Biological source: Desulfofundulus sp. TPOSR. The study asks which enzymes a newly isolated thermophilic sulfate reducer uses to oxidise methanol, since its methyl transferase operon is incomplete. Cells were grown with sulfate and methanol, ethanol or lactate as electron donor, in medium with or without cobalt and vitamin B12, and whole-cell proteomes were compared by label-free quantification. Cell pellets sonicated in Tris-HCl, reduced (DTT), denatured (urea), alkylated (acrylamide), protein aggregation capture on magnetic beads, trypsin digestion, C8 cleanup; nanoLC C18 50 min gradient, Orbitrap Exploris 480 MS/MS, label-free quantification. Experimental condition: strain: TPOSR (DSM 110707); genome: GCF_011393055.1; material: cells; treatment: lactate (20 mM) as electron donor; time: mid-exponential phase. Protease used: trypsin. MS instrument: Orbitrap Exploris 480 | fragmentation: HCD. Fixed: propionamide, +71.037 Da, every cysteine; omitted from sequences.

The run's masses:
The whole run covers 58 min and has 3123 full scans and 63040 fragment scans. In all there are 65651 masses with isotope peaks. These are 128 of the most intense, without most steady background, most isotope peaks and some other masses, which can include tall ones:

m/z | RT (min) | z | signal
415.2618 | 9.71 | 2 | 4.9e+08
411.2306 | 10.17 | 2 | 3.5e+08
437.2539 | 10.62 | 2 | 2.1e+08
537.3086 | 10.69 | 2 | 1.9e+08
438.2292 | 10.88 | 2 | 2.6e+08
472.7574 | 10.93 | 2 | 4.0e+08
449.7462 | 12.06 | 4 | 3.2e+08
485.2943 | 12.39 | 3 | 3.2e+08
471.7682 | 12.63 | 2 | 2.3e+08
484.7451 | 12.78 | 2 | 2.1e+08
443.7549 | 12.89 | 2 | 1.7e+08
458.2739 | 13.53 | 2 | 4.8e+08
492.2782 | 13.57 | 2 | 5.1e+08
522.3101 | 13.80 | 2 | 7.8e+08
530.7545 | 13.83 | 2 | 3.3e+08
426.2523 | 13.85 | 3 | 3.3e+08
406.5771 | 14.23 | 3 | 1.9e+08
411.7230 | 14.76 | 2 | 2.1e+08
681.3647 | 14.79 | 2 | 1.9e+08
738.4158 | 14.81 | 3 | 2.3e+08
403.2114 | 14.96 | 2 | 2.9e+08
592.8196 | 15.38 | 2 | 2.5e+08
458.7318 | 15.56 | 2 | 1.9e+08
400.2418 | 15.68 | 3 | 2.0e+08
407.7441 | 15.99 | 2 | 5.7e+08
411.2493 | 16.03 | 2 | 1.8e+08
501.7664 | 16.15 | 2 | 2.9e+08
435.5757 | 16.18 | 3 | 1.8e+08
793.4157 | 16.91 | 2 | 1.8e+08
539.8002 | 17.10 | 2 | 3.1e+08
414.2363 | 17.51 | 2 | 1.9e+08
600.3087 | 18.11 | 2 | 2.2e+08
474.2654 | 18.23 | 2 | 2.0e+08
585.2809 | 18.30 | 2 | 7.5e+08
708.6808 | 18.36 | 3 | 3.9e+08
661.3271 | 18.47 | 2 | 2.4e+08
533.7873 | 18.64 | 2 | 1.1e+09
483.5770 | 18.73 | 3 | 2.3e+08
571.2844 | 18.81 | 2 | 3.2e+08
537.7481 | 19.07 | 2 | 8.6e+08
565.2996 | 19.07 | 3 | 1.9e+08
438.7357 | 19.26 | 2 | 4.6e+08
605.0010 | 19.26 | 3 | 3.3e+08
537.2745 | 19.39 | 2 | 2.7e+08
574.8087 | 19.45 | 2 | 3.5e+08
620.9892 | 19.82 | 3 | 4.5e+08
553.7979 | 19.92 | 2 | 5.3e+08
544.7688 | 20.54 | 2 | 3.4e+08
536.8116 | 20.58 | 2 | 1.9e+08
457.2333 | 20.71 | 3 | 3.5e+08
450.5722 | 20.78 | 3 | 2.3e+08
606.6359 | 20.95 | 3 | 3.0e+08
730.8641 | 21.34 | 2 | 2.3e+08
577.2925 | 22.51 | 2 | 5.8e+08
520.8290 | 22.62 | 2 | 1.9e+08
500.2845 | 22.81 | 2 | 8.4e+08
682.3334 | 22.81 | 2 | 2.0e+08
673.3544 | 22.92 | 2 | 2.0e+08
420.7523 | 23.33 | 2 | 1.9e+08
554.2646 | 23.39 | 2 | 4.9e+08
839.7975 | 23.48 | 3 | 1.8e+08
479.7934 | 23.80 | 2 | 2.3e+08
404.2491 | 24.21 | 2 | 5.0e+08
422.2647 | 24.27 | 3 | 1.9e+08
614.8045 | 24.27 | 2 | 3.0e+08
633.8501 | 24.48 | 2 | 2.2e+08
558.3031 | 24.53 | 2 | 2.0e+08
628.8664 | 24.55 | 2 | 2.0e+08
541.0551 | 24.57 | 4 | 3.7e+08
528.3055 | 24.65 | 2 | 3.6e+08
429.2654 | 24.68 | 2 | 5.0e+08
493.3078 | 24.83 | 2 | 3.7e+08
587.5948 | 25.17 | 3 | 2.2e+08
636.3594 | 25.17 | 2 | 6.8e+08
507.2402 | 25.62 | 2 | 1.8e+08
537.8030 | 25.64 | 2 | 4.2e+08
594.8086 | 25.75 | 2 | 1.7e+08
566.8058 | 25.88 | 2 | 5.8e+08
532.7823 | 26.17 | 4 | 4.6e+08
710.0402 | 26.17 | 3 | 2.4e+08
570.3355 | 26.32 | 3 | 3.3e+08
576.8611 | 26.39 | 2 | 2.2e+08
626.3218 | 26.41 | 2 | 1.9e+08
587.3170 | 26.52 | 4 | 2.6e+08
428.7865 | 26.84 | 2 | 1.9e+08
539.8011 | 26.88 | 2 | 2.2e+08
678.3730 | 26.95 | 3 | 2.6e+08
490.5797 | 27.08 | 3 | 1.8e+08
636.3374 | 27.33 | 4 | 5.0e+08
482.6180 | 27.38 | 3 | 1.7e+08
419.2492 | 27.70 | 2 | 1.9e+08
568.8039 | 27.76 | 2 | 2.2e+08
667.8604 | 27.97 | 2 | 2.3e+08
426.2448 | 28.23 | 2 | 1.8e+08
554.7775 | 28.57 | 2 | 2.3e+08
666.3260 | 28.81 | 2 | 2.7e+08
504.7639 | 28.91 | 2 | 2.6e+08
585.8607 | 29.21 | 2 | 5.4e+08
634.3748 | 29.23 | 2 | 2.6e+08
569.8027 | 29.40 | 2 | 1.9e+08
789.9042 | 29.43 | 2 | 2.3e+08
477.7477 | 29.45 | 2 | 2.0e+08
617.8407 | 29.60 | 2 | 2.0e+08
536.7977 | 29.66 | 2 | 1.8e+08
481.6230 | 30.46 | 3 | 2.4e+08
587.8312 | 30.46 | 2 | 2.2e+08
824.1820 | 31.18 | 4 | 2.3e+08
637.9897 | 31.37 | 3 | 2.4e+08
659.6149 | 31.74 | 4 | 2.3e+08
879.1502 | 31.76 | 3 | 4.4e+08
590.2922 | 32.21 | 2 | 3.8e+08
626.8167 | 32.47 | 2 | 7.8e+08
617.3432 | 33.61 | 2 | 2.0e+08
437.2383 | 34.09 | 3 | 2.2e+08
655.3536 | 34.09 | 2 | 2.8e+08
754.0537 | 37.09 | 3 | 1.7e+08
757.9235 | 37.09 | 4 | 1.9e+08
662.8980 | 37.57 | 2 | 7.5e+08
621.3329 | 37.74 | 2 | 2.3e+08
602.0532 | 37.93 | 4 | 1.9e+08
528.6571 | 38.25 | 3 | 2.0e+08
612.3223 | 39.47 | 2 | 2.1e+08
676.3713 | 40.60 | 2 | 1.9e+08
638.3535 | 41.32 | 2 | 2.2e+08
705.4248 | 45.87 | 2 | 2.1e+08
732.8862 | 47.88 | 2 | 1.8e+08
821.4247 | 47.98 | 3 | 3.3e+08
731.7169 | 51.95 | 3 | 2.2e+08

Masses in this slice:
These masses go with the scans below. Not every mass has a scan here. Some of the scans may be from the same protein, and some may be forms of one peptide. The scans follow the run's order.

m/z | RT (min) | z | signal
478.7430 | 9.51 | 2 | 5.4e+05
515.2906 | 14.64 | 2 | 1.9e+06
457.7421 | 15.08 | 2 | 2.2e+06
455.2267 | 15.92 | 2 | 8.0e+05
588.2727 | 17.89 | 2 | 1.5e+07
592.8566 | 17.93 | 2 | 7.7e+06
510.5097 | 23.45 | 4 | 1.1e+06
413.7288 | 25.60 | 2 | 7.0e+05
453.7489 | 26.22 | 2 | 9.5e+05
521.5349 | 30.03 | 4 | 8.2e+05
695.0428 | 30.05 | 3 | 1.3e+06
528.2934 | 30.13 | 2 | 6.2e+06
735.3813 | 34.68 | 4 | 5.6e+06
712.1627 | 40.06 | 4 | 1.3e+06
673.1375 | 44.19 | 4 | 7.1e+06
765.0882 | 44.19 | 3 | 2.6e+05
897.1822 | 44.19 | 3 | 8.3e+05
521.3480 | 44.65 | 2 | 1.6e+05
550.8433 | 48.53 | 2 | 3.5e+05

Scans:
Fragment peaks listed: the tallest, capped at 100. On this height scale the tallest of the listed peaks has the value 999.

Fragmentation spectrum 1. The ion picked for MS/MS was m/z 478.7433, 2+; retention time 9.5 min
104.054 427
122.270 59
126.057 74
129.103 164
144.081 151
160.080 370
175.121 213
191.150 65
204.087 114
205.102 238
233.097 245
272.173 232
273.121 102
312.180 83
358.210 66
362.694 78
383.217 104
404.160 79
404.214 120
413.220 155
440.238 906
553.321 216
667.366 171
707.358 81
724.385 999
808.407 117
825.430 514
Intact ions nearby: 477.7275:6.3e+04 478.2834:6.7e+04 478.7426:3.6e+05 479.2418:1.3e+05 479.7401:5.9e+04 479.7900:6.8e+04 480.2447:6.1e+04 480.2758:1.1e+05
Assigned peaks: 175.121 (y1 +R), 312.180 (y2 +H), 383.217 (y3 +A), 440.238 (y4 +G), 553.321 (y5 +I), 667.366 (y6 +N), 724.385 (y7 +G), 362.694 (y7++), 825.430 (y8 +T), 413.220 (y8++), 233.097 (b2 +MT), 404.160 (b4 +GN), 707.358 (y7-NH3), 808.407 (y8-NH3), 404.214 (y8-H2O++), 205.102 (a2), 273.121 (internal TGN), 104.054 (imm. M)
Top candidate: MTGNIGAHR
How sure: 99%
Other candidates: n/a

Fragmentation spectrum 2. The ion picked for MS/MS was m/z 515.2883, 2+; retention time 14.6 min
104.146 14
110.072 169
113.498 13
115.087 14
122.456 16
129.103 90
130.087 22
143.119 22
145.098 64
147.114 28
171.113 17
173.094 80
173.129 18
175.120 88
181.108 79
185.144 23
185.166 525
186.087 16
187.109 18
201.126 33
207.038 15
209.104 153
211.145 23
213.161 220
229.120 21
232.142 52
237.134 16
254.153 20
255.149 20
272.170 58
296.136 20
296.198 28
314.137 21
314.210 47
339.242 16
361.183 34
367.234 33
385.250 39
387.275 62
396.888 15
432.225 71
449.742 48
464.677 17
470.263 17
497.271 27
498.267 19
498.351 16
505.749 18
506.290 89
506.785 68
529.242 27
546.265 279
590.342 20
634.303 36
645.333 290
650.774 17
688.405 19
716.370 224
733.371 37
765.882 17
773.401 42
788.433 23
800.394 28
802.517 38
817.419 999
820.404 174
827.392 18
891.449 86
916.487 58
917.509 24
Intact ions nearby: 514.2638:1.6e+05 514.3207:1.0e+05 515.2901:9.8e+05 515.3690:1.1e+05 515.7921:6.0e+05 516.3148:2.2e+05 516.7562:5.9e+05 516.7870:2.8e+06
Assigned peaks: 175.120 (y1 +R), 232.142 (y2 +G), 361.183 (y3 +E), 432.225 (y4 +A), 546.265 (y5 +N), 645.333 (y6 +V), 716.370 (y7 +A), 817.419 (y8 +T), 916.487 (y9 +V), 213.161 (b2 +LV), 314.210 (b3 +T), 385.250 (b4 +A), 529.242 (y5-NH3), 800.394 (y8-NH3), 449.742 (y9-H2O++), 296.198 (b3-H2O), 367.234 (b4-H2O), 185.166 (a2), 506.290 (p-H2O++), 143.119 (internal AV-CO), 145.098 (internal TA-CO), 171.113 (internal AV), 173.094 (internal TA), 173.129 (internal VT-CO), 186.087 (internal NA), 201.126 (internal VT)
Top candidate: LVTAVNAEGR
How sure: 99%
Other candidates: n/a

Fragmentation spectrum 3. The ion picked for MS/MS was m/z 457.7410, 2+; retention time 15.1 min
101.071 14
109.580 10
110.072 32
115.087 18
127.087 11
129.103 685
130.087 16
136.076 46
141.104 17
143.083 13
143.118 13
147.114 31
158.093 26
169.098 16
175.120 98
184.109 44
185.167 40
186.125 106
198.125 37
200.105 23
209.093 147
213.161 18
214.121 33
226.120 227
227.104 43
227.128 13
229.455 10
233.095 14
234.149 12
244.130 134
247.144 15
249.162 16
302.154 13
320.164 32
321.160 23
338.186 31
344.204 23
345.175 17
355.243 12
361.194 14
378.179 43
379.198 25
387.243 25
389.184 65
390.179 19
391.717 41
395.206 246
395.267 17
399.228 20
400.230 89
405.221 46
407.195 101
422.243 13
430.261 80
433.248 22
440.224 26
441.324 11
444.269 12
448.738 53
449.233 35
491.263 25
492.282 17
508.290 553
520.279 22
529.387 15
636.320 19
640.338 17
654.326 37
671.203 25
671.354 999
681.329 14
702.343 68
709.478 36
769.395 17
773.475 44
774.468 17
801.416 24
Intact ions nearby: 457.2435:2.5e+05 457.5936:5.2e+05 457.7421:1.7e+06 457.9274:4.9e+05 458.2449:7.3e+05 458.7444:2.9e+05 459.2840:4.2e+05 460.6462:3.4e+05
Assigned peaks: 175.120 (y1 +R), 338.186 (y2 +Y), 395.206 (y3 +G), 508.290 (y4 +L), 671.354 (y5 +Y), 400.230 (y6++ +K), 244.130 (b2 +DK), 407.195 (b3 +Y), 520.279 (b4 +L), 158.093 (y1-NH3), 321.160 (y2-NH3), 378.179 (y3-NH3), 491.263 (y4-NH3), 654.326 (y5-NH3), 391.717 (y6-NH3++), 226.120 (b2-H2O), 227.104 (b2-NH3), 389.184 (b3-H2O), 379.198 (a3), 492.282 (a4), 448.738 (p-H2O++), 449.233 (p-NH3++), 136.076 (imm. Y)
Top candidate: DKYLGYR
How sure: 99%
Other candidates: n/a

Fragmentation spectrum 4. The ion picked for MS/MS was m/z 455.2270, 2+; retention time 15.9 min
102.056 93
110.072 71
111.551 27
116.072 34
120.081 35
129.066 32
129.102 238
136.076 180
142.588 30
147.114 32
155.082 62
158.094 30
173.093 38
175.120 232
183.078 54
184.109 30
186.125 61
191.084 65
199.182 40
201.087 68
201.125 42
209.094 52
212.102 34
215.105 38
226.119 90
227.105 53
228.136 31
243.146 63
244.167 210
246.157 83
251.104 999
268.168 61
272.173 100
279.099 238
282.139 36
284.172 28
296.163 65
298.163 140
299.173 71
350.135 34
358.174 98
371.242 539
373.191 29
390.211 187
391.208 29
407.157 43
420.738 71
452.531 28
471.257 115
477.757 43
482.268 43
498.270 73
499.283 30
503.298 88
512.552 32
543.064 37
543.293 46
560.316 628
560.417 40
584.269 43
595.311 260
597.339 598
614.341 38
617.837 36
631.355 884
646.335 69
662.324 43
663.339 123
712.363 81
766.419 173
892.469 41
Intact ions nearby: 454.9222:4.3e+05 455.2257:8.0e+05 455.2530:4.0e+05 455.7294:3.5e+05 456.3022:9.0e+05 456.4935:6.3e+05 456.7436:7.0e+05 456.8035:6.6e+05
Assigned peaks: 175.120 (y1 +R), 390.211 (y3 +SQ), 503.298 (y4 +L), 560.316 (y5 +G), 631.355 (y6 +A), 279.099 (b2 +DY), 350.135 (b3 +A), 407.157 (b4 +G), 158.094 (y1-NH3), 243.146 (y4-H2O++), 543.293 (y5-NH3), 251.104 (a2), 129.066 (internal AG), 201.125 (internal LS), 136.076 (imm. Y)
Top candidate: DYAGLSQR
How sure: 98%
Other candidates: n/a

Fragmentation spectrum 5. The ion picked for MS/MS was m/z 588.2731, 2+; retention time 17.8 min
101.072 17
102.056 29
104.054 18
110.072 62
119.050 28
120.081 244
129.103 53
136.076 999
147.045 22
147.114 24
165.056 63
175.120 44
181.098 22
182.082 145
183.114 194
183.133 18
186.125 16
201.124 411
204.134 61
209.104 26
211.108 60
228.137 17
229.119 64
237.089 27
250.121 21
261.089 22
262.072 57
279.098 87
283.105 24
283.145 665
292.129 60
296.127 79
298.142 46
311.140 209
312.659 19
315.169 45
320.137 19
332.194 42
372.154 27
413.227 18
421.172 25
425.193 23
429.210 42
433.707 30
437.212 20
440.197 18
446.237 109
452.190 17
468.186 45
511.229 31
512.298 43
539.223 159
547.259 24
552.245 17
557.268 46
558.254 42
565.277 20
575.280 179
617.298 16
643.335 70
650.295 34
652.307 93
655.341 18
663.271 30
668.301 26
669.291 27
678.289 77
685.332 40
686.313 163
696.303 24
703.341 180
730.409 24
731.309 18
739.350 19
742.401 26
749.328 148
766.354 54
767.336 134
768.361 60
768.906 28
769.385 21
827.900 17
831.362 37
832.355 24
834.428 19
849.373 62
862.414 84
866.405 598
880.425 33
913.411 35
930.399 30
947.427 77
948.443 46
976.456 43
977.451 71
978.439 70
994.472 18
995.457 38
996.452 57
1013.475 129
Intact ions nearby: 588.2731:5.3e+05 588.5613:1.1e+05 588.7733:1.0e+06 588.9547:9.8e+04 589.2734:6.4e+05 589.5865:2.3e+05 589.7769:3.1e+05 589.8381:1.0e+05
Assigned peaks: 182.082 (y1 +Y), 296.127 (y2 +N), 617.298 (y5 +HAI), 947.427 (y8 +SDQ), 229.119 (b2 +EV), 696.303 (b6), 767.336 (b7 +A), 880.425 (b8 +I), 994.472 (b9 +N), 279.098 (y2-NH3), 930.399 (y8-NH3), 211.108 (b2-H2O), 298.142 (b3-H2O), 678.289 (b6-H2O), 749.328 (b7-H2O), 862.414 (b8-H2O), 976.456 (b9-H2O), 977.451 (b9-NH3), 102.056 (a1), 201.124 (a2), 668.301 (a6), 452.190 (internal DQHA), 468.186 (internal SDQH), 101.072 (imm. Q), 110.072 (imm. H), 136.076 (imm. Y)
Top candidate: EVSDQHAINY
How sure: 99%
Other candidates: n/a

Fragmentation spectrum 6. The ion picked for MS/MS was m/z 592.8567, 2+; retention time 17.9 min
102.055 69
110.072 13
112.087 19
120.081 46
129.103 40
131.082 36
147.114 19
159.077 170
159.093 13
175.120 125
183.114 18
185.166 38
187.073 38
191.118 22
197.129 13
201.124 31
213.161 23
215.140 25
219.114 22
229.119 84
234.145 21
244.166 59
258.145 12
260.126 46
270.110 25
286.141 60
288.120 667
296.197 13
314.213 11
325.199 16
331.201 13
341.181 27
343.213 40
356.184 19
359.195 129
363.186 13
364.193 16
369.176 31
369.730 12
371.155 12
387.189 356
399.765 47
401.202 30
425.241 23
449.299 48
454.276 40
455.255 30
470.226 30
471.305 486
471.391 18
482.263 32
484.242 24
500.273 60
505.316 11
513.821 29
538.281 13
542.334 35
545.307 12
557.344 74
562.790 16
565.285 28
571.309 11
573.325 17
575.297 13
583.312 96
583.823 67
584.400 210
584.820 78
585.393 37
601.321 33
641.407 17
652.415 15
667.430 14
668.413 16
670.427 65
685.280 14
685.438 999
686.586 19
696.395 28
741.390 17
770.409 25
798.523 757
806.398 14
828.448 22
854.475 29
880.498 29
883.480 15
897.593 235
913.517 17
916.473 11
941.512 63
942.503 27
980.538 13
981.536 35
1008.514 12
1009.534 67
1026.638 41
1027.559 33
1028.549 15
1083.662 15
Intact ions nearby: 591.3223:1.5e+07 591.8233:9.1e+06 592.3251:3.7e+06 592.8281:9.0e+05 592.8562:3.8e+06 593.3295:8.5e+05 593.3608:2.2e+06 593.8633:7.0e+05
Assigned peaks: -
Top candidate: unknown

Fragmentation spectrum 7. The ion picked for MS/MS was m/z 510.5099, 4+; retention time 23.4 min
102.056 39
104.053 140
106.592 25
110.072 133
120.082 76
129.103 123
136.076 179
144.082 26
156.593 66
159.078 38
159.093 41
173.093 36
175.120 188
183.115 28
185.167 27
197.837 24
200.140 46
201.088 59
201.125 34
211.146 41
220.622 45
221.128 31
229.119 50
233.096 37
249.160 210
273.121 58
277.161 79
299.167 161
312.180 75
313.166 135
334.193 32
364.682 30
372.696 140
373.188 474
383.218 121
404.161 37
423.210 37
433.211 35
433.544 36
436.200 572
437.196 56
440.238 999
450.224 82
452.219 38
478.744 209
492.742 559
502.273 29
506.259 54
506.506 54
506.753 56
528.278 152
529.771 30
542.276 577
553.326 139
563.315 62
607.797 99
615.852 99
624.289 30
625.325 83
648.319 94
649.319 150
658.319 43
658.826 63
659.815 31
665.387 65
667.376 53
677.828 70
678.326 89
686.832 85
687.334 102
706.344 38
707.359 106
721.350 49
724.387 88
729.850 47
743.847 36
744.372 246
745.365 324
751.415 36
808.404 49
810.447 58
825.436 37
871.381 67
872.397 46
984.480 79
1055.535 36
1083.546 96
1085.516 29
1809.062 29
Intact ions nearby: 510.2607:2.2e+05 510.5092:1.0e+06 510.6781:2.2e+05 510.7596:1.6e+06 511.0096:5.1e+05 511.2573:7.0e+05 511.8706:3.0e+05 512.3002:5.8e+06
Relative to scan 1, the neutral mass is about 1082.54 Da heavier. The peaks in common include that scan's y1, y2, y3, y4, y5, y6, y7 and y8.
Assigned peaks: 175.120 (y1 +R), 312.180 (y2 +H), 156.593 (y2++), 383.218 (y3 +A), 440.238 (y4 +G), 220.622 (y4++), 553.326 (y5 +I), 277.161 (y5++), 667.376 (y6 +N), 724.387 (y7 +G), 825.436 (y8 +T), 478.744 (y9++ +M), 1055.535 (y10 +V), 528.278 (y10++), 625.325 (b5), 313.166 (b5++), 871.381 (b7 +MD), 436.200 (b7++), 984.480 (b8 +I), 492.742 (b8++), 1083.546 (b9 +V), 542.276 (b9++), 607.797 (b10++ +M), 658.319 (b11++ +T), 686.832 (b12++ +G), 743.847 (b13++ +N), 423.210 (y4-NH3), 707.359 (y7-NH3), 808.404 (y8-NH3), 649.319 (b11-H2O++), 677.828 (b12-H2O++), 678.326 (b12-NH3++), 506.259 (p-NH3++++), 159.078 (internal TG), 201.125 (internal DI-CO), 229.119 (internal DI), 233.096 (internal MT), 273.121 (internal TGN), 404.161 (internal MTGN), 104.053 (imm. M), 110.072 (imm. H), 136.076 (imm. Y), 506.506 (p-NH3++++ isotope), 506.753 (p-NH3++++ 2nd isotope), 658.826 (b11++ isotope), 687.334 (b12++ isotope)
Top candidate: ARYPHMDIVMTGNIGAHR
How sure: 99%
Other candidates: n/a

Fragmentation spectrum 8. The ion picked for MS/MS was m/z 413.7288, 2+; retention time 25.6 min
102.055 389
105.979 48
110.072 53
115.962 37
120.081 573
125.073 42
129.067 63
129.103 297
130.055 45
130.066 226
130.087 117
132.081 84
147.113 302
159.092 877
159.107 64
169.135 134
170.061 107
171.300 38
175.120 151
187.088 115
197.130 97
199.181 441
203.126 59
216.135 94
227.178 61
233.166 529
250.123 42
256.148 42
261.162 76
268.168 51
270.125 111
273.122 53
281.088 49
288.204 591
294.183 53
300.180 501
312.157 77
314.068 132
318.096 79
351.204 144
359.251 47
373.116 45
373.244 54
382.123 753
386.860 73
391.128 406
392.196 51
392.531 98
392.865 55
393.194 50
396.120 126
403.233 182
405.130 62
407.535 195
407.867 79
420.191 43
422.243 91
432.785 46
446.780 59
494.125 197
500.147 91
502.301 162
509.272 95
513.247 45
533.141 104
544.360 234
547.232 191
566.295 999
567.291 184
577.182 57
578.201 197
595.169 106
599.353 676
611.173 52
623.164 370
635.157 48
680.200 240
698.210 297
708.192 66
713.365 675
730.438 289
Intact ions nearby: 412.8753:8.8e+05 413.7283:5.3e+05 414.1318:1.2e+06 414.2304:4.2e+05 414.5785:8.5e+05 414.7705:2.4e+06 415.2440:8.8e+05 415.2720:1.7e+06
Assigned peaks: 147.113 (y1 +K), 294.183 (y2 +F), 351.204 (y3 +G), 422.243 (y4 +A), 509.272 (y5 +S), 566.295 (y6 +G), 713.365 (y7 +F), 261.162 (b2 +LF), 129.103 (y1-H2O), 130.087 (y1-NH3), 233.166 (a2), 273.122 (internal GSAG), 120.081 (imm. F)
Top candidate: LFGSAGFK
How sure: 99%
Other candidates: n/a

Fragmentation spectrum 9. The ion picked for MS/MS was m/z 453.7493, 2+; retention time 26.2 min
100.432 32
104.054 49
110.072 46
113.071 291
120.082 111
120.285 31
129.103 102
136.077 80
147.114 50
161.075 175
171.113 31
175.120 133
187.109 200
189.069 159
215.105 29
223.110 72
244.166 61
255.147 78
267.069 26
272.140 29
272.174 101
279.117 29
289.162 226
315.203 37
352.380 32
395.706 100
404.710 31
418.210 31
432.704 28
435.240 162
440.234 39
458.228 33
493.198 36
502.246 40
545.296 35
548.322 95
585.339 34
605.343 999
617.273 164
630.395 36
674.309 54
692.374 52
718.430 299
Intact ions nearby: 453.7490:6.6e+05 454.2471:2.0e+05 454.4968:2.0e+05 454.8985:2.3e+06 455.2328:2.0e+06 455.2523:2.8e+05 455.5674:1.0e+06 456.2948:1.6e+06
Assigned peaks: 175.120 (y1 +R), 272.174 (y2 +P), 435.240 (y3 +Y), 548.322 (y4 +I), 605.343 (y5 +G), 718.430 (y6 +I), 189.069 (b2 +GM), 255.147 (y2-NH3), 418.210 (y3-NH3), 161.075 (a2), 171.113 (internal IG), 104.054 (imm. M), 136.077 (imm. Y)
Top candidate: GMIGIYPR
How sure: 99%
Other candidates: n/a

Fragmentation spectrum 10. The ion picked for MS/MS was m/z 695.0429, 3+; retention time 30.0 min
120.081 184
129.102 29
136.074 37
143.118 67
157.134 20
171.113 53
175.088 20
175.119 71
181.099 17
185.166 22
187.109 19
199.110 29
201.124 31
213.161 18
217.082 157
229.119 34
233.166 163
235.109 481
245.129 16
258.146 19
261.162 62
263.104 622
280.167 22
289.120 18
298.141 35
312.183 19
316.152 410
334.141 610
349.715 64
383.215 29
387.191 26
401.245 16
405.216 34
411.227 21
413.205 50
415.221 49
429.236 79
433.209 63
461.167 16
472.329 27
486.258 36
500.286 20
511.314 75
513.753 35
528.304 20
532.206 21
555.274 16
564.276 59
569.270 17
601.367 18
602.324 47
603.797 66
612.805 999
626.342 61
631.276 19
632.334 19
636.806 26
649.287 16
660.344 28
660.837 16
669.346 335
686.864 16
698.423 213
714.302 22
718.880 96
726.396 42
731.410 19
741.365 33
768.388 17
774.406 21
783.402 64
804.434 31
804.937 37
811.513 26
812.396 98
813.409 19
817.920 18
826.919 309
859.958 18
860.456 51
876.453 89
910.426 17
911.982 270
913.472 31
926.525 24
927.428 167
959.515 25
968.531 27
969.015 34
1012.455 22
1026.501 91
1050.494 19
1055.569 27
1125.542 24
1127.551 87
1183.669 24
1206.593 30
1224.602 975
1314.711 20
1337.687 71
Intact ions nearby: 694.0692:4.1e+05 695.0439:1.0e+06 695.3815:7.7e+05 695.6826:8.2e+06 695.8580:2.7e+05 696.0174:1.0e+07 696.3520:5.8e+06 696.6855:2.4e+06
Assigned peaks: 175.119 (y1 +R), 472.329 (y4 +ILA), 601.367 (y5 +E), 698.423 (y6 +P), 349.715 (y6++), 811.513 (y7 +I), 926.525 (y8 +D), 1055.569 (y9 +E), 1183.669 (y10 +K), 1314.711 (y11 +M), 726.396 (y12++ +H), 804.434 (y14++ +GV), 911.982 (y16++ +SQ), 968.531 (y17++ +L), 261.162 (b2 +FL), 632.334 (b6), 636.806 (b11++), 859.958 (y15-NH3++), 959.515 (y17-H2O++), 233.166 (a2), 120.081 (imm. F), 804.937 (y14++ isotope)
Top candidate: FLSQGVHMKEDIPEILAR
How sure: 99%
Other candidates: n/a

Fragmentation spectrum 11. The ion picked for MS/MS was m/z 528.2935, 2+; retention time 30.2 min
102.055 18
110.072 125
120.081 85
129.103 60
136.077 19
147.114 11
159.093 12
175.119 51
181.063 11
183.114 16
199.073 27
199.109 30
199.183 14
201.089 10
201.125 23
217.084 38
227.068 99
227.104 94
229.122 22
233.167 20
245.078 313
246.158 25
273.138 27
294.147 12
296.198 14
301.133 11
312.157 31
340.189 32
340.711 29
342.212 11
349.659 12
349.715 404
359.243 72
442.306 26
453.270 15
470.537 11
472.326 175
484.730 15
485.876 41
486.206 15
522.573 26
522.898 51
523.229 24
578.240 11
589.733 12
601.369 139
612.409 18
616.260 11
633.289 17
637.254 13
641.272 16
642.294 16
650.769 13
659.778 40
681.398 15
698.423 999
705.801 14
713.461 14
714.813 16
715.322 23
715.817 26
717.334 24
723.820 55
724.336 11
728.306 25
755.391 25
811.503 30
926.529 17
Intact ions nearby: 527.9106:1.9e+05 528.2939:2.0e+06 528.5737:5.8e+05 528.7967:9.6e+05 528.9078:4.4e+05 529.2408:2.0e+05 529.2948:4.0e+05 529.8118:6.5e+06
Compared with scan 10, the neutral mass is about 1027.53 Da lighter. The peaks in common include that scan's y1, y4, y5, y6, y6++, y7 and y8.
Assigned peaks: 175.119 (y1 +R), 246.158 (y2 +A), 359.243 (y3 +L), 472.326 (y4 +I), 601.369 (y5 +E), 698.423 (y6 +P), 349.715 (y6++), 811.503 (y7 +I), 926.529 (y8 +D), 245.078 (b2 +ED), 342.212 (y3-NH3), 681.398 (y6-NH3), 340.711 (y6-H2O++), 227.068 (b2-H2O), 102.055 (a1), 217.084 (a2), 199.109 (internal PE-CO), 227.104 (internal PE), 340.189 (internal IPE), 453.270 (internal IPEI)
Top candidate: EDIPEILAR
How sure: 99%
Other candidates: n/a

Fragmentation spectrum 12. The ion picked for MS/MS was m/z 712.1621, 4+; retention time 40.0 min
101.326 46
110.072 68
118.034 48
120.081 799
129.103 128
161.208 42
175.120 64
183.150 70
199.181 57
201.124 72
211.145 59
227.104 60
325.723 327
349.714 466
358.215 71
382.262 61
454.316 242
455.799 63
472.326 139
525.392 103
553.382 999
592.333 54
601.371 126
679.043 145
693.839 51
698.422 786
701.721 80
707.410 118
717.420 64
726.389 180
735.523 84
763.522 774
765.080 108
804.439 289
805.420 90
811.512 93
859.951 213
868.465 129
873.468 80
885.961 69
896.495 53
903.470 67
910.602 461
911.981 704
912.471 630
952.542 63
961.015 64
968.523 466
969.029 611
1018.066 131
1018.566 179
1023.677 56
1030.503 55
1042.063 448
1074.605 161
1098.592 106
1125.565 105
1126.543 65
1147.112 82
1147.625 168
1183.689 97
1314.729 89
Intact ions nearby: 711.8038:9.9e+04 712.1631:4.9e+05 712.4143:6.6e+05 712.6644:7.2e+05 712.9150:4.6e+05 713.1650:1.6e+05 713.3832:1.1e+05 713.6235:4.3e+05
Compared with scan 10, the neutral mass is about 762.51 Da heavier. Shared peaks include scan 10's y6++, y7, y10, y11, y12++, y14++, y16++ and y17++. Moved by the same mass, divided by the ion's charge: that scan's b2 to 1023.677 (b9 here), b11++ to 1018.066 (b18++ here).
Assigned peaks: 175.120 (y1 +R), 472.326 (y4 +ILA), 601.371 (y5 +E), 698.422 (y6 +P), 349.714 (y6++), 811.512 (y7 +I), 1183.689 (y10 +KED), 592.333 (y10++), 1314.729 (y11 +M), 726.389 (y12++ +H), 804.439 (y14++ +GV), 868.465 (y15++ +Q), 911.981 (y16++ +S), 968.523 (y17++ +L), 1042.063 (y18++ +F), 1098.592 (y19++ +L), 1147.112 (y20++ +P), 765.080 (y20+++), 454.316 (b4), 553.382 (b5 +V), 325.723 (b6++ +P), 763.522 (b7 +L), 382.262 (b7++), 910.602 (b8 +F), 455.799 (b8++), 1023.677 (b9 +L), 1018.066 (b18++), 679.043 (b18+++), 1074.605 (b19++ +I), 859.951 (y15-NH3++), 903.470 (y16-NH3++), 525.392 (a5), 735.523 (a7), 183.150 (internal PL-CO), 201.124 (internal LS), 211.145 (internal PL), 227.104 (internal PE), 358.215 (internal PLF), 110.072 (imm. H), 120.081 (imm. F), 969.029 (y17++ isotope), 1018.566 (b18++ isotope)
Top candidate: RVVVVPLFLSQGVHMKEDIPEILAR
How sure: 99%
Other candidates: n/a

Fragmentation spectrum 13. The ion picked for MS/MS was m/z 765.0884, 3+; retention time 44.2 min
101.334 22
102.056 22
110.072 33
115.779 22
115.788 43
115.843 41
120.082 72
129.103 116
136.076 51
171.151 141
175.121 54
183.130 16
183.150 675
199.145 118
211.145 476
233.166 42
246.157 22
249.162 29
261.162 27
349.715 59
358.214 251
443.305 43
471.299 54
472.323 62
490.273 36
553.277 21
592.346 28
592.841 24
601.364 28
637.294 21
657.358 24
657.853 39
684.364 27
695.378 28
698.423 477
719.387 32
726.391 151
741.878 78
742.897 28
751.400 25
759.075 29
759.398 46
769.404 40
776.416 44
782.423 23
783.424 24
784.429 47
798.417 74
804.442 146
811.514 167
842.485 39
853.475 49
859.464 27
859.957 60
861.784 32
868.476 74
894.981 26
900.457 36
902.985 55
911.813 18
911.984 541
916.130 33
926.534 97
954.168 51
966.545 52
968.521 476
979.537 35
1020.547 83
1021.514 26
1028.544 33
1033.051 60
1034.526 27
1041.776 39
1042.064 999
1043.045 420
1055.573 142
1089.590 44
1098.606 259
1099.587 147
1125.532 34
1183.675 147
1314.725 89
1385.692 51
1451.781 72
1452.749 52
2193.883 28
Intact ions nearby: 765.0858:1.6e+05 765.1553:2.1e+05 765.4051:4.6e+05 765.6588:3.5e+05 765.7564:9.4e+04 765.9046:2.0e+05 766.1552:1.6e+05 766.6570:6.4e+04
Against scan 10, the neutral mass is about 210.14 Da heavier. Shared peaks include scan 10's y8, y9, y10, y11, y12++, y14++, y16++ and y17++. Shifted by that mass, divided by the ion's charge: that scan's b2 to 471.299 (b4 here), b6 to 842.485 (b8 here), b11++ to 741.878 (b13++ here).
Assigned peaks: 175.121 (y1 +R), 246.157 (y2 +A), 472.323 (y4 +IL), 601.364 (y5 +E), 698.423 (y6 +P), 349.715 (y6++), 811.514 (y7 +I), 926.534 (y8 +D), 1055.573 (y9 +E), 1183.675 (y10 +K), 592.346 (y10++), 1314.725 (y11 +M), 657.853 (y11++), 1451.781 (y12 +H), 726.391 (y12++), 804.442 (y14++ +GV), 868.476 (y15++ +Q), 911.984 (y16++ +S), 968.521 (y17++ +L), 1042.064 (y18++ +F), 1098.606 (y19++ +L), 211.145 (b2 +PL), 358.214 (b3 +F), 471.299 (b4 +L), 842.485 (b8), 979.537 (b9 +H), 490.273 (b9++), 684.364 (b12++ +MKE), 741.878 (b13++ +D), 798.417 (b14++ +I), 859.464 (y15-H2O++), 859.957 (y15-NH3++), 902.985 (y16-H2O++), 1033.051 (y18-H2O++), 1089.590 (y19-H2O++), 183.150 (a2), 443.305 (a4), 759.075 (p-H2O+++), 759.398 (p-NH3+++), 233.166 (internal LF-CO), 261.162 (internal LF), 102.056 (imm. E), 110.072 (imm. H), 120.082 (imm. F)
Top candidate: PLFLSQGVHMKEDIPEILAR
How sure: 99%
Other candidates: n/a

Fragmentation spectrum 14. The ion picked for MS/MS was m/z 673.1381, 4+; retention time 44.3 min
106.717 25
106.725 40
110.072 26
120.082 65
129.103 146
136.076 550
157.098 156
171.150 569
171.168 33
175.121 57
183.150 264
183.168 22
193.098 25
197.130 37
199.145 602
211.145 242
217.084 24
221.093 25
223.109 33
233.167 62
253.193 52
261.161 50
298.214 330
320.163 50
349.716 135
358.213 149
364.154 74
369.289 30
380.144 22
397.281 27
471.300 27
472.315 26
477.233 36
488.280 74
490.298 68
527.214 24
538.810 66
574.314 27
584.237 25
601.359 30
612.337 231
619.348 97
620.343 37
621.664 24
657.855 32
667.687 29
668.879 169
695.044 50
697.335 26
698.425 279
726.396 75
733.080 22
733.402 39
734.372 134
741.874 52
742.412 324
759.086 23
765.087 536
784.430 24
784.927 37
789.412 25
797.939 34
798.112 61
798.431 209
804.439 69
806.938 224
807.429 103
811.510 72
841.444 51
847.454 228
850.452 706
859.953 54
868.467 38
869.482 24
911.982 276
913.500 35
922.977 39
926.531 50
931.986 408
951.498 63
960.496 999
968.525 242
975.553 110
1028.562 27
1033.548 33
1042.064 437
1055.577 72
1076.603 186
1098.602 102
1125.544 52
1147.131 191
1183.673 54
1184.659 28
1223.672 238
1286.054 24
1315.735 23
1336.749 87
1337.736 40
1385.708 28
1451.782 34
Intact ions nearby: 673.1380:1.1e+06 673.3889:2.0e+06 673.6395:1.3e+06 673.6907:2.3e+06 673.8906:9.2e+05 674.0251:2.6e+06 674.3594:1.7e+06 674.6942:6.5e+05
Relative to scan 12, the neutral mass is about 156.10 Da lighter. Shared peaks include that scan's y14++, y15++, y16++, y17++, y18++, y19++, y20++ and y20+++. Moved by the same mass: that scan's b4 to 298.214 (b3 here), b5 to 397.281 (b4 here).
Assigned peaks: 175.121 (y1 +R), 698.425 (y6), 349.716 (y6++), 811.510 (y7 +I), 926.531 (y8 +D), 1055.577 (y9 +E), 1183.673 (y10 +K), 657.855 (y11++ +M), 1451.782 (y12 +H), 726.396 (y12++), 804.439 (y14++ +GV), 868.467 (y15++ +Q), 911.982 (y16++ +S), 968.525 (y17++ +L), 1042.064 (y18++ +F), 695.044 (y18+++), 1098.602 (y19++ +L), 1147.131 (y20++ +P), 765.087 (y20+++), 798.112 (y21+++ +V), 199.145 (b2 +VV), 298.214 (b3 +V), 397.281 (b4 +V), 859.953 (y15-NH3++), 1033.548 (y18-NH3++), 171.150 (a2), 369.289 (a4), 668.879 (p-NH3++++), 358.213 (internal PLF), 471.300 (internal PLFL), 110.072 (imm. H), 120.082 (imm. F)
Top candidate: VVVVPLFLSQGVHMKEDIPEILAR
How sure: 99%
Other candidates: n/a

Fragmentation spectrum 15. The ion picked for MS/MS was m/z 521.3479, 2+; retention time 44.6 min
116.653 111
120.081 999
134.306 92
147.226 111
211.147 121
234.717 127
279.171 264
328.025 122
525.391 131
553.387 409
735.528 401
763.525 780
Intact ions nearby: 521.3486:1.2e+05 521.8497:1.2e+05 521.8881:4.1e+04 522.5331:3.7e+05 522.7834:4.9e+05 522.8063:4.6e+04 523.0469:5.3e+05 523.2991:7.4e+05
Assigned peaks: 279.171 (y2 +FL), 553.387 (b5), 763.525 (b7 +PL), 525.391 (a5), 735.528 (a7), 120.081 (imm. F)
Top candidate: RVVVVPLFL
How sure: 55%
Other candidates: n/a

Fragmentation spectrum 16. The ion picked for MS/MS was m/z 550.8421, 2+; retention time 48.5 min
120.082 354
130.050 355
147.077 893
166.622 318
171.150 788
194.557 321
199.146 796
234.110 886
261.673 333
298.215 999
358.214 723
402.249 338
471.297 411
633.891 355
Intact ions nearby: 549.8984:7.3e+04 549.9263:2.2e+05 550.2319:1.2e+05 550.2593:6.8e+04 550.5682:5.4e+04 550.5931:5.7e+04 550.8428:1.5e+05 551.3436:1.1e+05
Assigned peaks: 147.077 (y1 +Q), 234.110 (y2 +S), 199.146 (b2 +VV), 298.215 (b3 +V), 130.050 (y1-NH3), 171.150 (a2), 358.214 (internal PLF), 471.297 (internal PLFL), 120.082 (imm. F)
Top candidate: VVVVPLFLSQ
How sure: 75%
Other candidates: n/a

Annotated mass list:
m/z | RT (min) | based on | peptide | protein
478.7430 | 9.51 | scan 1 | MTGNIGAHR | CbiX protein (A0A1M6DKB4)
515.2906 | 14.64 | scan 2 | LVTAVNAEGR | Zinc metalloprotease (A0A1M6B3Q4)
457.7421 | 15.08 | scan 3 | DKYLGYR | wbaP
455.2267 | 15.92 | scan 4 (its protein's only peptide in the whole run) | DYAGLSQR | nuoN (rests on one peptide)
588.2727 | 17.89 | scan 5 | EVSDQHAINY | CbiX protein (A0A1M6DKB4)
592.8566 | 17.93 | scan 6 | unassigned | -
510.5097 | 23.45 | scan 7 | ARYPHMDIVMTGNIGAHR | CbiX protein (A0A1M6DKB4)
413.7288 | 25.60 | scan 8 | LFGSAGFK | Acetoin utilization protein AcuA (A0A1M6B1N5)
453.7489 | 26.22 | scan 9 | GMIGIYPR | Zinc metalloprotease (A0A1M6B3Q4)
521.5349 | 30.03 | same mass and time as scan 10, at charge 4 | FLSQGVHMKEDIPEILAR | CbiX protein (A0A1M6DKB4)
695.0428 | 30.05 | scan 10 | FLSQGVHMKEDIPEILAR | CbiX protein (A0A1M6DKB4)
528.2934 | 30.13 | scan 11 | EDIPEILAR | CbiX protein (A0A1M6DKB4)
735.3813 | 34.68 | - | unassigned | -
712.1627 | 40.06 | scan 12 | RVVVVPLFLSQGVHMKEDIPEILAR | CbiX protein (A0A1M6DKB4)
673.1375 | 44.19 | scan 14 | VVVVPLFLSQGVHMKEDIPEILAR | CbiX protein (A0A1M6DKB4)
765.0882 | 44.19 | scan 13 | PLFLSQGVHMKEDIPEILAR | CbiX protein (A0A1M6DKB4)
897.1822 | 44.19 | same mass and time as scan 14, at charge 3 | VVVVPLFLSQGVHMKEDIPEILAR | CbiX protein (A0A1M6DKB4)
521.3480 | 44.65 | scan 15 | RVVVVPLFL (uncertain) | CbiX protein (A0A1M6DKB4), if the peptide is right
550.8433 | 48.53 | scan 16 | VVVVPLFLSQ (uncertain) | CbiX protein (A0A1M6DKB4), if the peptide is right

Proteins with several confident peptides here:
- Scans 1, 5, 7, 10, 11, 12, 13 and 14: 8 peptides of CbiX protein (SAMN02745219_00948, A0A1M6DKB4, Desulfofundulus thermosubterraneus). These scans cover residues 63-87, 90-107 and 119-128 of its 128 residues. Scans 15 and 16 may belong here too.
- Scans 2 and 9: 2 peptides of Zinc metalloprotease (SAMN02745219_00297, A0A1M6B3Q4, Desulfofundulus thermosubterraneus). These scans cover residues 187-204 of its 339 residues.